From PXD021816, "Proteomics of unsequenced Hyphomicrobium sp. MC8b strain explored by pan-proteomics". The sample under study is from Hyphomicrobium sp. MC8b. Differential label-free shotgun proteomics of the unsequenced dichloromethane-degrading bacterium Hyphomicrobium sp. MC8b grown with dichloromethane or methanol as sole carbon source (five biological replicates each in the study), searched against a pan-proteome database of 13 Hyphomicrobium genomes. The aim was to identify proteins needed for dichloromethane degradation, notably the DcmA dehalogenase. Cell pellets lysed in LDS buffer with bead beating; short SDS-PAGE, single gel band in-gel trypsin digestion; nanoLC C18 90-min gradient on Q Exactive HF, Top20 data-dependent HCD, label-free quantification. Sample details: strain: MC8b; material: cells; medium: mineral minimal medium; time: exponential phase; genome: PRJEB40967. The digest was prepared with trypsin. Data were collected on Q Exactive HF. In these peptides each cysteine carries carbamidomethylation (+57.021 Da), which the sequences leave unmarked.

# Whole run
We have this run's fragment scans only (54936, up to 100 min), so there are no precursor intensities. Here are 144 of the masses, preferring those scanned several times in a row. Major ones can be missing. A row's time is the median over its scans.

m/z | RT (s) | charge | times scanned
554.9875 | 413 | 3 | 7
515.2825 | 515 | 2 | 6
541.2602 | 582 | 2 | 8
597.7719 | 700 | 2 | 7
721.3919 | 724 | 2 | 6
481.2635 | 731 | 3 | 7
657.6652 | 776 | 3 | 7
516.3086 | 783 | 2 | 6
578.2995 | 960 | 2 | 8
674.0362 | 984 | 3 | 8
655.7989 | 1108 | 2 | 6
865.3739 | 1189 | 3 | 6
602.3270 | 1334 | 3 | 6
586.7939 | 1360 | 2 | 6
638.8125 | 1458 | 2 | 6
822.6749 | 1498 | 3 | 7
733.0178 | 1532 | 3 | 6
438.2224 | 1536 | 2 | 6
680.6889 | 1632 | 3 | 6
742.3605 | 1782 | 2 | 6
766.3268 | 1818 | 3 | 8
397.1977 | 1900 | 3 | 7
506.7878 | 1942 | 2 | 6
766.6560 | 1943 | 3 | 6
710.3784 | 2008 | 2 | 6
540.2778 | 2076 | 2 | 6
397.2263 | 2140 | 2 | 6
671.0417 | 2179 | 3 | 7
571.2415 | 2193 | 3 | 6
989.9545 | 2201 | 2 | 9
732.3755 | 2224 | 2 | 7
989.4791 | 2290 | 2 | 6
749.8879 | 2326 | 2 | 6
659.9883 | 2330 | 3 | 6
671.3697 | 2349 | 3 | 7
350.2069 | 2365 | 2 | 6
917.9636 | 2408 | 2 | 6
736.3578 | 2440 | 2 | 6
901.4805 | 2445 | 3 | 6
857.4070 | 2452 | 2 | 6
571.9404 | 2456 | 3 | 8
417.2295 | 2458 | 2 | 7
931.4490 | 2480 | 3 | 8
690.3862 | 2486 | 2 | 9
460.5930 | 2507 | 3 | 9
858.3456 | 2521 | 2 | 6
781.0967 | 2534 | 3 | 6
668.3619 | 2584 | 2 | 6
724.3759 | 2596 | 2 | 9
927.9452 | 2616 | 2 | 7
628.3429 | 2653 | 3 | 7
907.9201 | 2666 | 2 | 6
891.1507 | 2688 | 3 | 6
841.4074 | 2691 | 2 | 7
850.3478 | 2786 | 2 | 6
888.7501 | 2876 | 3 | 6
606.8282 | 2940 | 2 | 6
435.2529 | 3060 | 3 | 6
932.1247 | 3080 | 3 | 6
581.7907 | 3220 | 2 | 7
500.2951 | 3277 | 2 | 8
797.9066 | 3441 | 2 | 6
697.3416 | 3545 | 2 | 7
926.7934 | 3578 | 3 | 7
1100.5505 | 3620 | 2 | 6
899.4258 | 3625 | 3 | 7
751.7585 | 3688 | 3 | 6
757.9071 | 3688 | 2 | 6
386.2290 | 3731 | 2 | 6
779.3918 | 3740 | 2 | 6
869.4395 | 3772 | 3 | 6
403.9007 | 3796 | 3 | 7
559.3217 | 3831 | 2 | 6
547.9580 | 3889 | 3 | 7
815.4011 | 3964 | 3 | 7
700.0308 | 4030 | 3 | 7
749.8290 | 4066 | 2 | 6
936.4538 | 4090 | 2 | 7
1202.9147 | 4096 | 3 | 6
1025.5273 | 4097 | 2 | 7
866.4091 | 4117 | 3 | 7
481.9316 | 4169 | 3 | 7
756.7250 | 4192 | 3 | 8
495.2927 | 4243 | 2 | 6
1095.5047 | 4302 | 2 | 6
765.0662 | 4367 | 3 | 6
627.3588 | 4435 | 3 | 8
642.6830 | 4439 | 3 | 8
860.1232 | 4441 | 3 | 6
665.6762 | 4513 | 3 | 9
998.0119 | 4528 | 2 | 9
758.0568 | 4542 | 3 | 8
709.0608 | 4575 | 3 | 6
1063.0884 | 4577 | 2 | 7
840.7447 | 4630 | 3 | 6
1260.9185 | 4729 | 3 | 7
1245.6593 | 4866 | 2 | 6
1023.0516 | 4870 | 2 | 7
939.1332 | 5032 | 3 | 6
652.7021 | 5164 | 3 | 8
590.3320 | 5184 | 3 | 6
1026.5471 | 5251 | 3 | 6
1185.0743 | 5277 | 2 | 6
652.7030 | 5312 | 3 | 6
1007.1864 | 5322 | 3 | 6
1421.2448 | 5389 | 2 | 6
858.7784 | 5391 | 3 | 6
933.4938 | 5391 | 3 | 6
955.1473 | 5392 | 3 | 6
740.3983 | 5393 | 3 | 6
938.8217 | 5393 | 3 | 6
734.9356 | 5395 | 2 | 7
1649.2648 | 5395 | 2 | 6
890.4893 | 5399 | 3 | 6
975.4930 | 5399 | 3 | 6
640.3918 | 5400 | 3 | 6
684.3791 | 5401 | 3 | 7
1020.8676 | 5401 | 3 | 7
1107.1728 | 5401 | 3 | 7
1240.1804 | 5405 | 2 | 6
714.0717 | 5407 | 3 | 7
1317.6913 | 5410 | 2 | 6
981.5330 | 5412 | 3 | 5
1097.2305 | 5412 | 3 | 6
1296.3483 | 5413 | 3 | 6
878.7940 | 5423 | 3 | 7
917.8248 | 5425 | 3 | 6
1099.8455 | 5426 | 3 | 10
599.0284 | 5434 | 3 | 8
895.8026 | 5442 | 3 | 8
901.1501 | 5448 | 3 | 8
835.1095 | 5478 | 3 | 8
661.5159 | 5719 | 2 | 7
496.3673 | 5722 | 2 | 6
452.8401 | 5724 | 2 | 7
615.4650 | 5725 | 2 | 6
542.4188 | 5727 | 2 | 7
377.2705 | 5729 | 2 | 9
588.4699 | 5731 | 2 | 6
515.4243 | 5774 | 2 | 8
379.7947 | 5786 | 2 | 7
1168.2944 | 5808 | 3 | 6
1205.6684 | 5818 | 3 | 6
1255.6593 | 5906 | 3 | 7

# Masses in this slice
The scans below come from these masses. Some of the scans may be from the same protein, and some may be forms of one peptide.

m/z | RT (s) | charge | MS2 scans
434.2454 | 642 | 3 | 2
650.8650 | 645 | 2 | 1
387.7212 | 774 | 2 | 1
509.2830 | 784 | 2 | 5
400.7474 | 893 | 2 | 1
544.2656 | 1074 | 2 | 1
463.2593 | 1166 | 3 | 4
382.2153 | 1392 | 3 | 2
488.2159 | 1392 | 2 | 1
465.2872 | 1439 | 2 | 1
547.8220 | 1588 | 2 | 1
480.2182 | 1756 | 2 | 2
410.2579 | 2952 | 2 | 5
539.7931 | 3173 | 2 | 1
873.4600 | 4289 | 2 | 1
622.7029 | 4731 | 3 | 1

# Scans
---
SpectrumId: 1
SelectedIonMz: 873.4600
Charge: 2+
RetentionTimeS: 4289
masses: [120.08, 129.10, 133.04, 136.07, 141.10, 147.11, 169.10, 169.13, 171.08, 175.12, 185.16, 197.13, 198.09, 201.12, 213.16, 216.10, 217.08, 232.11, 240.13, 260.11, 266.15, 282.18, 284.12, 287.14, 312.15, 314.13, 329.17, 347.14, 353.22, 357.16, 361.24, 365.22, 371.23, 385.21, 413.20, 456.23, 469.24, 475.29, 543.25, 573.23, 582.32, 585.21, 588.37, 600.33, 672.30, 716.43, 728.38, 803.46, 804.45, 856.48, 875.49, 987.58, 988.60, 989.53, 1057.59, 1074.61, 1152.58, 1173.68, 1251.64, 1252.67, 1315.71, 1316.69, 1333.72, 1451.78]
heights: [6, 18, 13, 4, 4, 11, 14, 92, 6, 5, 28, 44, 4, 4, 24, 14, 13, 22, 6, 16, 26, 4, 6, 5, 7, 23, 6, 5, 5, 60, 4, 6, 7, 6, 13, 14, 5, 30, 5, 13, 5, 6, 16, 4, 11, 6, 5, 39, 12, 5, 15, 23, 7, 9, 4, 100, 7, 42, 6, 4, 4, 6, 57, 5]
Peak annotations: none
Match: unassigned

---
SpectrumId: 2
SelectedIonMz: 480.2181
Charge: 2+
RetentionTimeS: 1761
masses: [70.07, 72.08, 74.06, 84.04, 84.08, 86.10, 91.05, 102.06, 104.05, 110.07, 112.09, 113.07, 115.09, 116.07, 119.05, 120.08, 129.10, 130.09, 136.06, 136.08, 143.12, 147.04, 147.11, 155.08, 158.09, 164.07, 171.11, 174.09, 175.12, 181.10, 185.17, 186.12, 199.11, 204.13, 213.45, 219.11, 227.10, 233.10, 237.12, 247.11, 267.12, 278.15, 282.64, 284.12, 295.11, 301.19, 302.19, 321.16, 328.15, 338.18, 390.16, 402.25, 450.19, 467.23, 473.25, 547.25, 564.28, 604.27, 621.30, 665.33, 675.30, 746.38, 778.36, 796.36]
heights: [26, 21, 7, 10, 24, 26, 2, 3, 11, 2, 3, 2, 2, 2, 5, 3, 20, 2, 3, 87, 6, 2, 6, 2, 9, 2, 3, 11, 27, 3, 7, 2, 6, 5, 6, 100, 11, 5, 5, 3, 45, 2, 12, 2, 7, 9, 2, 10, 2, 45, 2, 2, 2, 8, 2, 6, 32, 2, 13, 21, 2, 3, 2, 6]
Peak annotations: 175.12 (y1 +R); 338.18 (y2 +Y); 467.23 (y3 +E); 564.28 (y4 +P); 282.64 (y4^2); 665.33 (y5 +T); 796.36 (y6 +M); 295.11 (b2 +YM); 158.09 (y1-NH3); 321.16 (y2-NH3); 450.19 (y3-NH3); 547.25 (y4-NH3); 778.36 (y6-H2O); 267.12 (a2); 171.11 (internal TP-CO); 181.10 (internal TP-H2O); 199.11 (internal TP); 227.10 (internal PE); 233.10 (internal MT); 328.15 (internal TPE); 390.16 (internal PEY); 70.07 (P immonium); 74.06 (T immonium); 84.04 (E-H2O immonium); 102.06 (E immonium); 104.05 (M immonium); 112.09 (R-NH3 immonium); 136.08 (Y immonium)
Match: YMTPEYR - 0.99
Protein: Parvulin-like PPIase (SAMN04488557_3909, A0A1I7NWB2, Hyphomicrobium facile)

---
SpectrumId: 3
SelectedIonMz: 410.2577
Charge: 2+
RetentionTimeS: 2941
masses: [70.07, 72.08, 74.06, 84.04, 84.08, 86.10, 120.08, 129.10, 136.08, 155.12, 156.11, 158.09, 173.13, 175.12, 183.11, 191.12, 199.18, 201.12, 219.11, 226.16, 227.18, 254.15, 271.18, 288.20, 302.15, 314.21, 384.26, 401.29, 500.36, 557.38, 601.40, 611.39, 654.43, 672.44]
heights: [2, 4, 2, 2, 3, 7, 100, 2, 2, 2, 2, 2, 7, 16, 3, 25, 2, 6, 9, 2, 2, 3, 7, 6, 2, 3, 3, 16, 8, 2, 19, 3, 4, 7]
Peak annotations: 175.12 (y1 +R); 288.20 (y2 +L); 401.29 (y3 +I); 500.36 (y4 +V); 601.40 (y5 +T); 672.44 (y6 +A); 219.11 (b2 +FA); 158.09 (y1-NH3); 271.18 (y2-NH3); 384.26 (y3-NH3); 654.43 (y6-H2O); 302.15 (b3-H2O); 191.12 (a2); 173.13 (internal TV-CO); 183.11 (internal TV-H2O); 199.18 (internal IL-CO); 201.12 (internal TV); 227.18 (internal IL); 314.21 (internal TVI); 72.08 (V immonium); 74.06 (T immonium); 86.10 (L/I immonium); 120.08 (F immonium)
Match: FATVILR - 0.99
Protein: Parvulin-like PPIase (SAMN04488557_3909, A0A1I7NWB2, Hyphomicrobium facile)

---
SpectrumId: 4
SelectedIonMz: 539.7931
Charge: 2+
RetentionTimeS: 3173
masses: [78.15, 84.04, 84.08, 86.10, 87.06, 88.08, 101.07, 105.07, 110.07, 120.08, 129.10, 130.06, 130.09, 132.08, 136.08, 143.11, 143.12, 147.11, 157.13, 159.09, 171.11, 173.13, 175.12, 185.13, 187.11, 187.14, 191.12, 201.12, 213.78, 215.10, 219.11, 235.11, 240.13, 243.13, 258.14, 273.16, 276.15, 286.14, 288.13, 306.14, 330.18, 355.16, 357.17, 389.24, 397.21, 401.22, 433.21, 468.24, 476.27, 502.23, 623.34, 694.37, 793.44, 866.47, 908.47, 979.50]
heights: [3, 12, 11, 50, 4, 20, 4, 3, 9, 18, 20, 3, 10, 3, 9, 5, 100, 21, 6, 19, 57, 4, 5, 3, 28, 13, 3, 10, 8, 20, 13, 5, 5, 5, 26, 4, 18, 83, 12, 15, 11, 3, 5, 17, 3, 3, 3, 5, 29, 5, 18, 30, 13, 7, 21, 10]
Peak annotations: 147.11 (y1 +K); 276.15 (y2 +E); 389.24 (y3 +L); 476.27 (y4 +S); 623.34 (y5 +F); 694.37 (y6 +A); 793.44 (y7 +V); 908.47 (y8 +D); 979.50 (y9 +A); 171.11 (b2 +VA); 286.14 (b3 +D); 129.10 (y1-H2O); 130.09 (y1-NH3); 143.12 (a2); 258.14 (a3); 173.13 (internal SL-CO); 187.11 (internal DV-CO); 191.12 (internal AF-CO); 201.12 (internal SL); 215.10 (internal DV); 219.11 (internal AF); 235.11 (internal FS); 243.13 (internal LE); 288.13 (internal AFS-H2O); 306.14 (internal AFS); 357.17 (internal ADVA); 433.21 (internal DVAF); 84.04 (E-H2O immonium); 84.08 (K-NH3 immonium); 86.10 (L/I immonium); 120.08 (F immonium)
Match: VADVAFSLEK - 0.99
Protein: a variant or close relative of Parvulin-like PPIase (SAMN04488557_3909, A0A1I7NWB2, Hyphomicrobium facile)

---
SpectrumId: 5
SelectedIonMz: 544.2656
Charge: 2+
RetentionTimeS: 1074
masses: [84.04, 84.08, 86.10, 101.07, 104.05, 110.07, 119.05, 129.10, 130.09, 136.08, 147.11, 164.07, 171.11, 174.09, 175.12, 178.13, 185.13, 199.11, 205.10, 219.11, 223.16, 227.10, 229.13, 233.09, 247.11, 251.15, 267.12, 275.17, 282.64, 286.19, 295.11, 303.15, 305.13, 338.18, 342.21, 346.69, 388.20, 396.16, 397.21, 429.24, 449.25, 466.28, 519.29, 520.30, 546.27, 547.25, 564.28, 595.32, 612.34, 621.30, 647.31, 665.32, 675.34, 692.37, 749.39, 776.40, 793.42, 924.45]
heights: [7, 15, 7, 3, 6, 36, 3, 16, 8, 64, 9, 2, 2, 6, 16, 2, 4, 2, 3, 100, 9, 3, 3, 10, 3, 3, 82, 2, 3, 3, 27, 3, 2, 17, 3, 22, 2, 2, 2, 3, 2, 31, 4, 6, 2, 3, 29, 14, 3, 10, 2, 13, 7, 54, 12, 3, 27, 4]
Compared with scan 2, this peptide measures about 128.09 Da heavier. Recurring here: scan 2's b2. Shifted by that mass, divided by the ion's charge: that scan's y2 to 466.28 (y3 here), y3 to 595.32 (y4 here), y4 to 692.37 (y5 here), y4^2 to 346.69 (y5^2 here), y5 to 793.42 (y6 here).
Peak annotations: 147.11 (y1 +K); 466.28 (y3 +YR); 595.32 (y4 +E); 692.37 (y5 +P); 346.69 (y5^2); 793.42 (y6 +T); 397.21 (y6^2); 295.11 (b2 +YM); 396.16 (b3 +T); 129.10 (y1-H2O); 130.09 (y1-NH3); 286.19 (y2-NH3); 449.25 (y3-NH3); 675.34 (y5-NH3); 776.40 (y6-NH3); 267.12 (a2); 171.11 (internal TP-CO); 199.11 (internal TP); 205.10 (internal MT-CO); 227.10 (internal PE); 233.09 (internal MT); 546.27 (internal PEYR); 84.04 (E-H2O immonium); 84.08 (K-NH3 immonium); 104.05 (M immonium); 136.08 (Y immonium)
Match: YMTPEYRK - 0.99
Protein: Parvulin-like PPIase (SAMN04488557_3909, A0A1I7NWB2, Hyphomicrobium facile)

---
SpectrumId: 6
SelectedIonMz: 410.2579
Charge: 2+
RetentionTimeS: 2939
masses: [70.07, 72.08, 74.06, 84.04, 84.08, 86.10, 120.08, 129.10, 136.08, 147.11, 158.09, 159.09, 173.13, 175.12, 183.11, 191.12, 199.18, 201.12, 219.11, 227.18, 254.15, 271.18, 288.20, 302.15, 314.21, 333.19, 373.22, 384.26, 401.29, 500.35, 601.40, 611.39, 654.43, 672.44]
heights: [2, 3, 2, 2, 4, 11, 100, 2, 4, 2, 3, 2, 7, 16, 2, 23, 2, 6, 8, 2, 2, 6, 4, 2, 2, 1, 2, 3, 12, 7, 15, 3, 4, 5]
The same precursor as scan 3 and at about the same time. The peaks in common include that scan's b2, y1, y2, y3, y4, y5 and y6.
Peak annotations: 175.12 (y1 +R); 288.20 (y2 +L); 401.29 (y3 +I); 500.35 (y4 +V); 601.40 (y5 +T); 672.44 (y6 +A); 219.11 (b2 +FA); 158.09 (y1-NH3); 271.18 (y2-NH3); 384.26 (y3-NH3); 654.43 (y6-H2O); 302.15 (b3-H2O); 191.12 (a2); 173.13 (internal TV-CO); 183.11 (internal TV-H2O); 199.18 (internal IL-CO); 201.12 (internal TV); 227.18 (internal IL); 314.21 (internal TVI); 72.08 (V immonium); 74.06 (T immonium); 86.10 (L/I immonium); 120.08 (F immonium)
Match: FATVILR - 0.99
Protein: Parvulin-like PPIase (SAMN04488557_3909, A0A1I7NWB2, Hyphomicrobium facile)

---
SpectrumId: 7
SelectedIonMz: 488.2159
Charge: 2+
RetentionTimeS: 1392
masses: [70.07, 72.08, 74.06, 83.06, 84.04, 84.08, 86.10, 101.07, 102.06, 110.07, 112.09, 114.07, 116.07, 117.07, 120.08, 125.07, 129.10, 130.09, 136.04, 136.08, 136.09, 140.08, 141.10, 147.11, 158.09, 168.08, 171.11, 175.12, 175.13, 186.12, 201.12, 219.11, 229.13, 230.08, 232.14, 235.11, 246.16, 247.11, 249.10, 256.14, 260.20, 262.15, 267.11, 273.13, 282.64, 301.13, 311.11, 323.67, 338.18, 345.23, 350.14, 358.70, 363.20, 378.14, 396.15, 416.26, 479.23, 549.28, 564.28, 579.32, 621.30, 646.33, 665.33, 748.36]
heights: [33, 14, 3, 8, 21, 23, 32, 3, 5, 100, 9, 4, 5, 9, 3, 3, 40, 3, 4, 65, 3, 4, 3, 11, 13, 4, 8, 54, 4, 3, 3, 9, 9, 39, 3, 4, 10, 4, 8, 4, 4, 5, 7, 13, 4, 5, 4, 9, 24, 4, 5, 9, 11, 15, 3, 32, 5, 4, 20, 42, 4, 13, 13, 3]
Against scan 2, the neutral mass is about 16.00 Da heavier. The peaks in common include that scan's y1, y2, y4, y4^2 and y5. Moved by the same mass: scan 2's b2 to 311.11.
Peak annotations: 175.12 (y1 +R); 338.18 (y2 +Y); 564.28 (y4 +PE); 282.64 (y4^2); 665.33 (y5 +T); 311.11 (b2 +YM(ox)); 158.09 (y1-NH3); 748.36 (y6-CH4SO); 247.11 (b2-CH4SO); 70.07 (P immonium); 74.06 (T immonium); 84.04 (E-H2O immonium); 102.06 (E immonium); 112.09 (R-NH3 immonium); 136.08 (Y immonium)
Match: YM(ox)TPEYR - 0.90
Protein: Parvulin-like PPIase (SAMN04488557_3909, A0A1I7NWB2, Hyphomicrobium facile)

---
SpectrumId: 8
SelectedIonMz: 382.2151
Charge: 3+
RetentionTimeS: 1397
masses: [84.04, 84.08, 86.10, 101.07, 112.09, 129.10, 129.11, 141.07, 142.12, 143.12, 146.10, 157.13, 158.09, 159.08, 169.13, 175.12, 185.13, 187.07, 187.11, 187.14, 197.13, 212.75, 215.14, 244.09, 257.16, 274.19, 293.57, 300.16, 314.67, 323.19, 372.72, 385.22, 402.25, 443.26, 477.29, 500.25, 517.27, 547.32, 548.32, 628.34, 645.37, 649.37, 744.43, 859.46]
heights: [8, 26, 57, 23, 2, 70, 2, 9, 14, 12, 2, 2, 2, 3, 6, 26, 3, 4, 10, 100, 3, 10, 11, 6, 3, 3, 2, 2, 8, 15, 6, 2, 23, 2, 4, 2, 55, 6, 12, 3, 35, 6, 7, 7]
Peak annotations: 175.12 (y1 +R); 274.19 (y2 +V); 402.25 (y3 +Q); 517.27 (y4 +D); 645.37 (y5 +K); 323.19 (y5^2); 744.43 (y6 +V); 372.72 (y6^2); 859.46 (y7 +D); 215.14 (b2 +TL); 158.09 (y1-NH3); 257.16 (y2-NH3); 385.22 (y3-NH3); 500.25 (y4-NH3); 628.34 (y5-NH3); 314.67 (y5-NH3^2); 197.13 (b2-H2O); 187.14 (a2); 157.13 (internal LA-CO); 159.08 (internal AD-CO); 185.13 (internal LA); 187.07 (internal AD); 244.09 (internal DQ); 300.16 (internal LAD); 84.04 (Q-NH3 immonium); 84.08 (K-NH3 immonium); 86.10 (L/I immonium); 101.07 (Q immonium); 112.09 (R-NH3 immonium); 129.11 (R immonium)
Match: TLADVKDQVR - 0.99
Protein: Parvulin-like PPIase (SAMN04488557_3909, A0A1I7NWB2, Hyphomicrobium facile)

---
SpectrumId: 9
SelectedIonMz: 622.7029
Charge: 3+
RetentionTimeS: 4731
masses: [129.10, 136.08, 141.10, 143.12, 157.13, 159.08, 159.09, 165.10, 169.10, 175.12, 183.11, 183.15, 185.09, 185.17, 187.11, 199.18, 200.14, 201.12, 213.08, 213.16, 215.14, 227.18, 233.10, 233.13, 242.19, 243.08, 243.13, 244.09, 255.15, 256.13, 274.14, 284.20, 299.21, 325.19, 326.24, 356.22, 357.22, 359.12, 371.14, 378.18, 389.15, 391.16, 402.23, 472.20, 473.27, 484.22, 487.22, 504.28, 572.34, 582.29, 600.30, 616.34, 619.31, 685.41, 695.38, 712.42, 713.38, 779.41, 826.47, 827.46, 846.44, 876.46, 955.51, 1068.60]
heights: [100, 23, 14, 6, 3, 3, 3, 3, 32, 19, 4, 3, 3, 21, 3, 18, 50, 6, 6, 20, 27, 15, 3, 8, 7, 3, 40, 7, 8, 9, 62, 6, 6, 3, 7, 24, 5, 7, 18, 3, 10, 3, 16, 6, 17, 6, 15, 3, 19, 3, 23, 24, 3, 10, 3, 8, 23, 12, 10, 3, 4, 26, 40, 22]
Peak annotations: 274.14 (y3 +PAS); 402.23 (y4 +K); 473.27 (y5 +A); 572.34 (y6 +V); 243.13 (b2 +LE); 356.22 (b3 +I); 712.42 (b6 +LKD); 955.51 (b9 +GAD); 1068.60 (b10 +I); 159.08 (y2-H2O); 256.13 (y3-H2O); 215.14 (a2); 244.09 (internal DGA); 284.20 (internal LVA); 299.21 (internal VAK); 326.24 (internal LLV); 359.12 (internal DGAD)
Match: LEILKDGADILLVAKPAS - 0.99
Protein: Histidine phosphotransferase ChpT (SAMN04488557_2400, A0A1I7NJ78, Hyphomicrobium facile)

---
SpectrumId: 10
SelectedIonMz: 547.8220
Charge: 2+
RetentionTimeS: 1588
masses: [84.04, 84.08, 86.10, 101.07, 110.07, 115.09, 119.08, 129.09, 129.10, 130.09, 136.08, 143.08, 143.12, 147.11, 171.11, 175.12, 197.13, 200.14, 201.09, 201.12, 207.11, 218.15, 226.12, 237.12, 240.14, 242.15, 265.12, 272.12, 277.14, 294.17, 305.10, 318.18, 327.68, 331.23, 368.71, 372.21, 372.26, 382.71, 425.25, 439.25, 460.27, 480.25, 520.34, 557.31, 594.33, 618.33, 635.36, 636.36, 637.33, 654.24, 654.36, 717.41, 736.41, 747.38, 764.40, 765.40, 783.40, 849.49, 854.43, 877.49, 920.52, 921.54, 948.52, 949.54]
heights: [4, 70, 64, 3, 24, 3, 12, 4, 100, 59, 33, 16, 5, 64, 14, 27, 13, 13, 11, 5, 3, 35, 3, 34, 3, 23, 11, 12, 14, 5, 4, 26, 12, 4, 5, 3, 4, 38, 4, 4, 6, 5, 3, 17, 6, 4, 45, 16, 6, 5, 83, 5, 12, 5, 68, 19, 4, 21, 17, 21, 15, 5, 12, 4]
Peak annotations: 147.11 (y1 +K); 218.15 (y2 +A); 331.23 (y3 +L); 460.27 (y4 +E); 294.17 (b2 +HR); 520.34 (b4 +LL); 635.36 (b5 +D); 318.18 (b5^2); 764.40 (b6 +E); 382.71 (b6^2); 877.49 (b7 +L); 439.25 (b7^2); 948.52 (b8 +A); 129.10 (y1-H2O); 130.09 (y1-NH3); 200.14 (y2-H2O); 201.12 (y2-NH3); 277.14 (b2-NH3); 618.33 (b5-NH3); 747.38 (b6-NH3); 736.41 (a6); 849.49 (a7); 84.04 (E-H2O immonium); 84.08 (K-NH3 immonium); 86.10 (L/I immonium); 110.07 (H immonium)
Match: HRLLDELAK - 0.90; or HRLIDELAK - 0.05
These differ only by I and L, which have the same mass.
Protein: a variant or close relative of Parvulin-like PPIase (SAMN04488557_3909, A0A1I7NWB2, Hyphomicrobium facile)

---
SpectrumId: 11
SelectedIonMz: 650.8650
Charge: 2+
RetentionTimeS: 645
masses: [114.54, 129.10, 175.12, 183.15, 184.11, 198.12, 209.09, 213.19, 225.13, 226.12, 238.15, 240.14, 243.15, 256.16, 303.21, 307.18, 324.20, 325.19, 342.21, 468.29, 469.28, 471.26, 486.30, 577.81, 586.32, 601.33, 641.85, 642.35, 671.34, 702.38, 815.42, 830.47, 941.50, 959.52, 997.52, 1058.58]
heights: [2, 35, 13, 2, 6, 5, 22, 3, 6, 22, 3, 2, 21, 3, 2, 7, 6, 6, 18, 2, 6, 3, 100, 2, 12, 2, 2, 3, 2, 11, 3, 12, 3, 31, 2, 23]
Peak annotations: 175.12 (y1 +R); 486.30 (y4 +PLT); 601.33 (y5 +D); 702.38 (y6 +T); 830.47 (y7 +K); 959.52 (y8 +E); 1058.58 (y9 +V); 243.15 (b2 +NK); 342.21 (b3 +V); 471.26 (b4 +E); 815.42 (b7 +KTD); 468.29 (y4-H2O); 469.28 (y4-NH3); 941.50 (y8-H2O); 225.13 (b2-H2O); 226.12 (b2-NH3); 324.20 (b3-H2O); 325.19 (b3-NH3); 642.35 (p-NH3^2)
Match: NKVEKTDPLTR - 0.99
Protein: Parvulin-like PPIase (SAMN04488557_3909, A0A1I7NWB2, Hyphomicrobium facile)

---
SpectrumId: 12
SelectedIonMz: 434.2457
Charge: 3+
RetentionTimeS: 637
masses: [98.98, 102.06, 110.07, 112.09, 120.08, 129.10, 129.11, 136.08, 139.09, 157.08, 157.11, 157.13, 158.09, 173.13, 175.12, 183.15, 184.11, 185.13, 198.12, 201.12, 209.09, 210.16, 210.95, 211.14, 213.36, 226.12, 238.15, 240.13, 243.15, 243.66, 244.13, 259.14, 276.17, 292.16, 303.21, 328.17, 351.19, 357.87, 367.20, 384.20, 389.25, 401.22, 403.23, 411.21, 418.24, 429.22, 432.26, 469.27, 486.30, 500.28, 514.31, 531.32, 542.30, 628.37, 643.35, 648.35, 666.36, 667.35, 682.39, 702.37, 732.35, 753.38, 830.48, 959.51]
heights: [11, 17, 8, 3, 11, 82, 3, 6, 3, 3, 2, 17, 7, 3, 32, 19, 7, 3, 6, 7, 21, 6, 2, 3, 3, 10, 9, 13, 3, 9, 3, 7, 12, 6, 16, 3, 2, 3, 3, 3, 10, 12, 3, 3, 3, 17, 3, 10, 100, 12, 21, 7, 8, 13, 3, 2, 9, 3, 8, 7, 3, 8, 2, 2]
Same neutral mass as scan 11, at another charge and at about the same time. The peaks in common include that scan's b2, y1, y4, y6, y7 and y8.
Peak annotations: 175.12 (y1 +R); 276.17 (y2 +T); 389.25 (y3 +L); 486.30 (y4 +P); 243.66 (y4^2); 702.37 (y6 +TD); 830.48 (y7 +K); 959.51 (y8 +E); 243.15 (b2 +NK); 157.11 (y1-H2O); 158.09 (y1-NH3); 259.14 (y2-NH3); 469.27 (y4-NH3); 292.16 (y5-H2O^2); 226.12 (b2-NH3); 682.39 (b6-H2O); 102.06 (E immonium); 112.09 (R-NH3 immonium); 129.11 (R immonium)
Match: NKVEKTDPLTR - 0.95
Protein: Parvulin-like PPIase (SAMN04488557_3909, A0A1I7NWB2, Hyphomicrobium facile)

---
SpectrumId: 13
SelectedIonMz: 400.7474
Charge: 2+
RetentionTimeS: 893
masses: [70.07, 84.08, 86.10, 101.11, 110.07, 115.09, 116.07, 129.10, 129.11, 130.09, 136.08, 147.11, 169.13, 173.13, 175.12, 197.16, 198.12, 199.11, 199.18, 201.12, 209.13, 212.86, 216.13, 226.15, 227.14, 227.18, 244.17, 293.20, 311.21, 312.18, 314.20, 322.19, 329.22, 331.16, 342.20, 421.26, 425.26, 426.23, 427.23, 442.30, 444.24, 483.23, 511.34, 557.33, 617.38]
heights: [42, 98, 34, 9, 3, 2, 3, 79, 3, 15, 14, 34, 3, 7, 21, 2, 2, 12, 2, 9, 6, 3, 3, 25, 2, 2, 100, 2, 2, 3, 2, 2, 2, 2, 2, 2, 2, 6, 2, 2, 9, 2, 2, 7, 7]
Peak annotations: 147.11 (y1 +K); 244.17 (y2 +P); 216.13 (b2 +KS); 329.22 (b3 +L); 442.30 (b4 +I); 557.33 (b5 +D); 129.10 (y1-H2O); 130.09 (y1-NH3); 226.15 (y2-H2O); 227.14 (y2-NH3); 198.12 (b2-H2O); 199.11 (b2-NH3); 311.21 (b3-H2O); 101.11 (a1); 173.13 (internal SL-CO); 199.18 (internal LI-CO); 201.12 (internal SL); 227.18 (internal LI); 342.20 (internal LID); 70.07 (P immonium); 84.08 (K-NH3 immonium); 86.10 (L/I immonium)
Match: KSLIDPK - 0.99
Protein: Parvulin-like PPIase (SAMN04488557_3909, A0A1I7NWB2, Hyphomicrobium facile)

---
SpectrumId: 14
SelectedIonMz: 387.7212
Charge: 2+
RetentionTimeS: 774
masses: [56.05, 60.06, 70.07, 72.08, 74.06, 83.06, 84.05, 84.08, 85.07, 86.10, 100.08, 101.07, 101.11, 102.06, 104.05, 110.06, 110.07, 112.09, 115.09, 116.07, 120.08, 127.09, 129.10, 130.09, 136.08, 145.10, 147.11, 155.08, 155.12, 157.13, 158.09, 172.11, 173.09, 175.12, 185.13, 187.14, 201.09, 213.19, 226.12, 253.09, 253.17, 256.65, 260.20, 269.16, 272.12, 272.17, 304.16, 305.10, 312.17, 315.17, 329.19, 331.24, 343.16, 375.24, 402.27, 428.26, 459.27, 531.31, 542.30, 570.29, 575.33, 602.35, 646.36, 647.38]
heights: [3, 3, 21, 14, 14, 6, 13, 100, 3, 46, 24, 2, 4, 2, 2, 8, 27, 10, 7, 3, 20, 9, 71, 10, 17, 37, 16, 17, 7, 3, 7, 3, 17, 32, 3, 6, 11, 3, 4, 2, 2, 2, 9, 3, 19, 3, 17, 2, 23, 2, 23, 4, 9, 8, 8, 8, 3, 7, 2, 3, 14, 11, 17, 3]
Peak annotations: 147.11 (y1 +K); 260.20 (y2 +L); 331.24 (y3 +A); 402.27 (y4 +A); 531.31 (y5 +E); 602.35 (y6 +A); 173.09 (b2 +AT); 129.10 (y1-H2O); 130.09 (y1-NH3); 155.08 (b2-H2O); 226.12 (b3-H2O); 145.10 (a2); 272.12 (internal AEA); 343.16 (internal AEAA); 74.06 (T immonium); 84.05 (E-H2O immonium); 84.08 (K-NH3 immonium); 86.10 (L/I immonium); 101.11 (K immonium); 102.06 (E immonium)
Match: ATAEAALK - 0.95
Protein: Parvulin-like PPIase (SAMN04488557_3909, A0A1I7NWB2, Hyphomicrobium facile)

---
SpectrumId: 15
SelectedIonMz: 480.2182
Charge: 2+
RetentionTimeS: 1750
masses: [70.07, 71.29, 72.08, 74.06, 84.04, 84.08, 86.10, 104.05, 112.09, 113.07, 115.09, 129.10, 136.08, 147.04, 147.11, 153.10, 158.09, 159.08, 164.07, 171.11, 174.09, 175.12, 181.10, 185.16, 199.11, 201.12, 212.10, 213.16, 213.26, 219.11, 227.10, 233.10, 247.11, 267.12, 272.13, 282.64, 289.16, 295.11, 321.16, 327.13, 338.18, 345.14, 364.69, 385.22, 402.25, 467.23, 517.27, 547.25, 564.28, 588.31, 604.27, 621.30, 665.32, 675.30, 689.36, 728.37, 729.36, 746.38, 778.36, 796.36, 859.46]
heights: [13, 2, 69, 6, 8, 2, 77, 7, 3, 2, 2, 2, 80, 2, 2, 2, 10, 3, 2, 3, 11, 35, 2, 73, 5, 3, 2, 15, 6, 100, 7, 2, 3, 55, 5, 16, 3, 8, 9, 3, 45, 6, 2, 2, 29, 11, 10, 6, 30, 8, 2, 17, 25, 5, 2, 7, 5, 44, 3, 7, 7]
The same precursor as scan 2 and at about the same time. The peaks in common include scan 2's b2, y1, y2, y3, y4, y4^2, y5 and y6.
Peak annotations: 175.12 (y1 +R); 338.18 (y2 +Y); 467.23 (y3 +E); 564.28 (y4 +P); 282.64 (y4^2); 665.32 (y5 +T); 796.36 (y6 +M); 295.11 (b2 +YM); 158.09 (y1-NH3); 321.16 (y2-NH3); 547.25 (y4-NH3); 778.36 (y6-H2O); 267.12 (a2); 70.07 (P immonium); 74.06 (T immonium); 84.04 (E-H2O immonium); 104.05 (M immonium); 112.09 (R-NH3 immonium); 136.08 (Y immonium)
Match: YMTPEYR - 0.99
Protein: Parvulin-like PPIase (SAMN04488557_3909, A0A1I7NWB2, Hyphomicrobium facile)

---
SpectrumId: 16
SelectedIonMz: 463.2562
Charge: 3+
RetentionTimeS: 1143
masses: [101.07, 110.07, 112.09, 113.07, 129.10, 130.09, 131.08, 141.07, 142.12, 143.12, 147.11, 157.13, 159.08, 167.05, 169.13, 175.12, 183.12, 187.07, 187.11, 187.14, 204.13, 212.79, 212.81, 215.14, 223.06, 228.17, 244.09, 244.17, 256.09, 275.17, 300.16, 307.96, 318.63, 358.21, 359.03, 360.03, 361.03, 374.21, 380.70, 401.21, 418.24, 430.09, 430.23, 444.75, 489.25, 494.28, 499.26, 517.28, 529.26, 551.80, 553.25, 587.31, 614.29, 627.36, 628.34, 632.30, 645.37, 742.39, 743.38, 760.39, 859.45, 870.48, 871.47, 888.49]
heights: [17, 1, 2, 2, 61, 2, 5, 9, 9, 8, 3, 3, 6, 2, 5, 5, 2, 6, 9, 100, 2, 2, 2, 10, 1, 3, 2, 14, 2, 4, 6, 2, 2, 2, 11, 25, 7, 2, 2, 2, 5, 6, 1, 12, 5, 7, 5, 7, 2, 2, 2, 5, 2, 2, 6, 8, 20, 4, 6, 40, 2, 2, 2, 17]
Against scan 8, the neutral mass is about 243.12 Da heavier. The peaks in common include that scan's b2. Shifted by that mass, divided by the ion's charge: that scan's y1 to 418.24 (y3 here), y3 to 645.37 (y5 here), y4 to 760.39 (y6 here), y5 to 888.49 (y7 here), y5^2 to 444.75 (y7^2 here).
Peak annotations: 147.11 (y1 +K); 418.24 (y3 +RD); 645.37 (y5 +QV); 760.39 (y6 +D); 380.70 (y6^2); 888.49 (y7 +K); 444.75 (y7^2); 494.28 (y8^2 +V); 551.80 (y9^2 +D); 587.31 (y10^2 +A); 215.14 (b2 +TL); 129.10 (y1-H2O); 130.09 (y1-NH3); 401.21 (y3-NH3); 627.36 (y5-H2O); 628.34 (y5-NH3); 742.39 (y6-H2O); 870.48 (y7-H2O); 187.14 (a2); 159.08 (internal AD-CO); 187.07 (internal AD); 228.17 (internal VK); 244.09 (internal DQ); 300.16 (internal LAD); 499.26 (internal DQVR); 101.07 (Q immonium); 112.09 (R-NH3 immonium)
Match: TLADVKDQVRDK - 0.99
Protein: Parvulin-like PPIase (SAMN04488557_3909, A0A1I7NWB2, Hyphomicrobium facile)

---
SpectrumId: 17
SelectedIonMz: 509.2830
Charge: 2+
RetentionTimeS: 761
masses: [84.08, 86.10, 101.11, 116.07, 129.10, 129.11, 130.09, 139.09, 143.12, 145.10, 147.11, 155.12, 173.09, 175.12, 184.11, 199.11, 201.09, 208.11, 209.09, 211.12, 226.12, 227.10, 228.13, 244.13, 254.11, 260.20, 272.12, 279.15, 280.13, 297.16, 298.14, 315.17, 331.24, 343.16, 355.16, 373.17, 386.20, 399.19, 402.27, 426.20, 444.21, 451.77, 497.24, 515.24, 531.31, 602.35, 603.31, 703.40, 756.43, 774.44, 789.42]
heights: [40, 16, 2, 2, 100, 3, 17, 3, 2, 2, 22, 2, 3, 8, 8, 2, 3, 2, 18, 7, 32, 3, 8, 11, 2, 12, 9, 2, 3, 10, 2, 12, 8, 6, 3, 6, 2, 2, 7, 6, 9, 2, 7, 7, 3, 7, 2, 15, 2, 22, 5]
Relative to scan 14, this peptide measures about 243.12 Da heavier. Shared peaks include that scan's y1, y2, y3, y4, y5 and y6.
Peak annotations: 147.11 (y1 +K); 260.20 (y2 +L); 331.24 (y3 +A); 402.27 (y4 +A); 531.31 (y5 +E); 602.35 (y6 +A); 703.40 (y7 +T); 774.44 (y8 +A); 451.77 (y9^2 +K); 244.13 (b2 +DK); 315.17 (b3 +A); 129.10 (y1-H2O); 130.09 (y1-NH3); 756.43 (y8-H2O); 226.12 (b2-H2O); 227.10 (b2-NH3); 297.16 (b3-H2O); 298.14 (b3-NH3); 399.19 (b4-NH3); 145.10 (internal AT-CO); 173.09 (internal AT); 201.09 (internal AE); 254.11 (internal AEA-H2O); 272.12 (internal AEA); 343.16 (internal AEAA); 373.17 (internal ATAE); 84.08 (K-NH3 immonium); 86.10 (L/I immonium); 101.11 (K immonium)
Match: DKATAEAALK - 0.99
Protein: Parvulin-like PPIase (SAMN04488557_3909, A0A1I7NWB2, Hyphomicrobium facile)

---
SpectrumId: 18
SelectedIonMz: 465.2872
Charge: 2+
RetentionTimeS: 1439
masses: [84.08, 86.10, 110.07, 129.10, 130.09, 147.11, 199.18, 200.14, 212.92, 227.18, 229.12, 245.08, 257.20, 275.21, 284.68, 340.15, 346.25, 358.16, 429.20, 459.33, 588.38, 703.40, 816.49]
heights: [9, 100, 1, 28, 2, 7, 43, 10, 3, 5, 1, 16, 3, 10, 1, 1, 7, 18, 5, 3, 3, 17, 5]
Peak annotations: 147.11 (y1 +K); 275.21 (y2 +K); 346.25 (y3 +A); 459.33 (y4 +L); 588.38 (y5 +E); 703.40 (y6 +D); 816.49 (y7 +I); 227.18 (b2 +LI); 129.10 (y1-H2O); 130.09 (y1-NH3); 257.20 (y2-H2O); 199.18 (a2); 200.14 (internal AK); 229.12 (internal ID); 245.08 (internal DE); 340.15 (internal IDE-H2O); 358.16 (internal IDE); 429.20 (internal DELA); 84.08 (K-NH3 immonium); 86.10 (L/I immonium)
Match: LIDELAKK - 0.50; or LLDELAKK - 0.50
These differ only by I and L, which have the same mass.
Protein: a variant or close relative of Parvulin-like PPIase (SAMN04488557_3909, A0A1I7NWB2, Hyphomicrobium facile)

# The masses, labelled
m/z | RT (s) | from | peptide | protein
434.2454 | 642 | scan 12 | NKVEKTDPLTR | Parvulin-like PPIase (A0A1I7NWB2)
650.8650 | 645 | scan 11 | NKVEKTDPLTR | Parvulin-like PPIase (A0A1I7NWB2)
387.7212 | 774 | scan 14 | ATAEAALK | Parvulin-like PPIase (A0A1I7NWB2)
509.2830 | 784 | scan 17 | DKATAEAALK | Parvulin-like PPIase (A0A1I7NWB2)
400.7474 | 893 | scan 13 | KSLIDPK | Parvulin-like PPIase (A0A1I7NWB2)
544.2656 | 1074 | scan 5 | YMTPEYRK | Parvulin-like PPIase (A0A1I7NWB2)
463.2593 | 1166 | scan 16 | TLADVKDQVRDK | Parvulin-like PPIase (A0A1I7NWB2)
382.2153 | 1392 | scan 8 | TLADVKDQVR | Parvulin-like PPIase (A0A1I7NWB2)
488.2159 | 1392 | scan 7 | YM(ox)TPEYR | Parvulin-like PPIase (A0A1I7NWB2)
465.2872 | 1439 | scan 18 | LIDELAKK (I or L uncertain) | a variant or close relative of Parvulin-like PPIase (A0A1I7NWB2)
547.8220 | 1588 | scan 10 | HRLLDELAK | a variant or close relative of Parvulin-like PPIase (A0A1I7NWB2)
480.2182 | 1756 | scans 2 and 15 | YMTPEYR | Parvulin-like PPIase (A0A1I7NWB2)
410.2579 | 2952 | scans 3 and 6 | FATVILR | Parvulin-like PPIase (A0A1I7NWB2)
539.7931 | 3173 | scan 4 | VADVAFSLEK | a variant or close relative of Parvulin-like PPIase (A0A1I7NWB2)
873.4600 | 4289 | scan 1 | unlabelled | -
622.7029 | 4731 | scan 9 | LEILKDGADILLVAKPAS | Histidine phosphotransferase ChpT (A0A1I7NJ78)

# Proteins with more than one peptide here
- Scans 2, 3, 4, 5, 6, 7, 8, 10, 11, 12, 13, 14, 15, 16, 17 and 18: 12 peptides of Parvulin-like PPIase (SAMN04488557_3909, A0A1I7NWB2, Hyphomicrobium facile) or of its close relatives.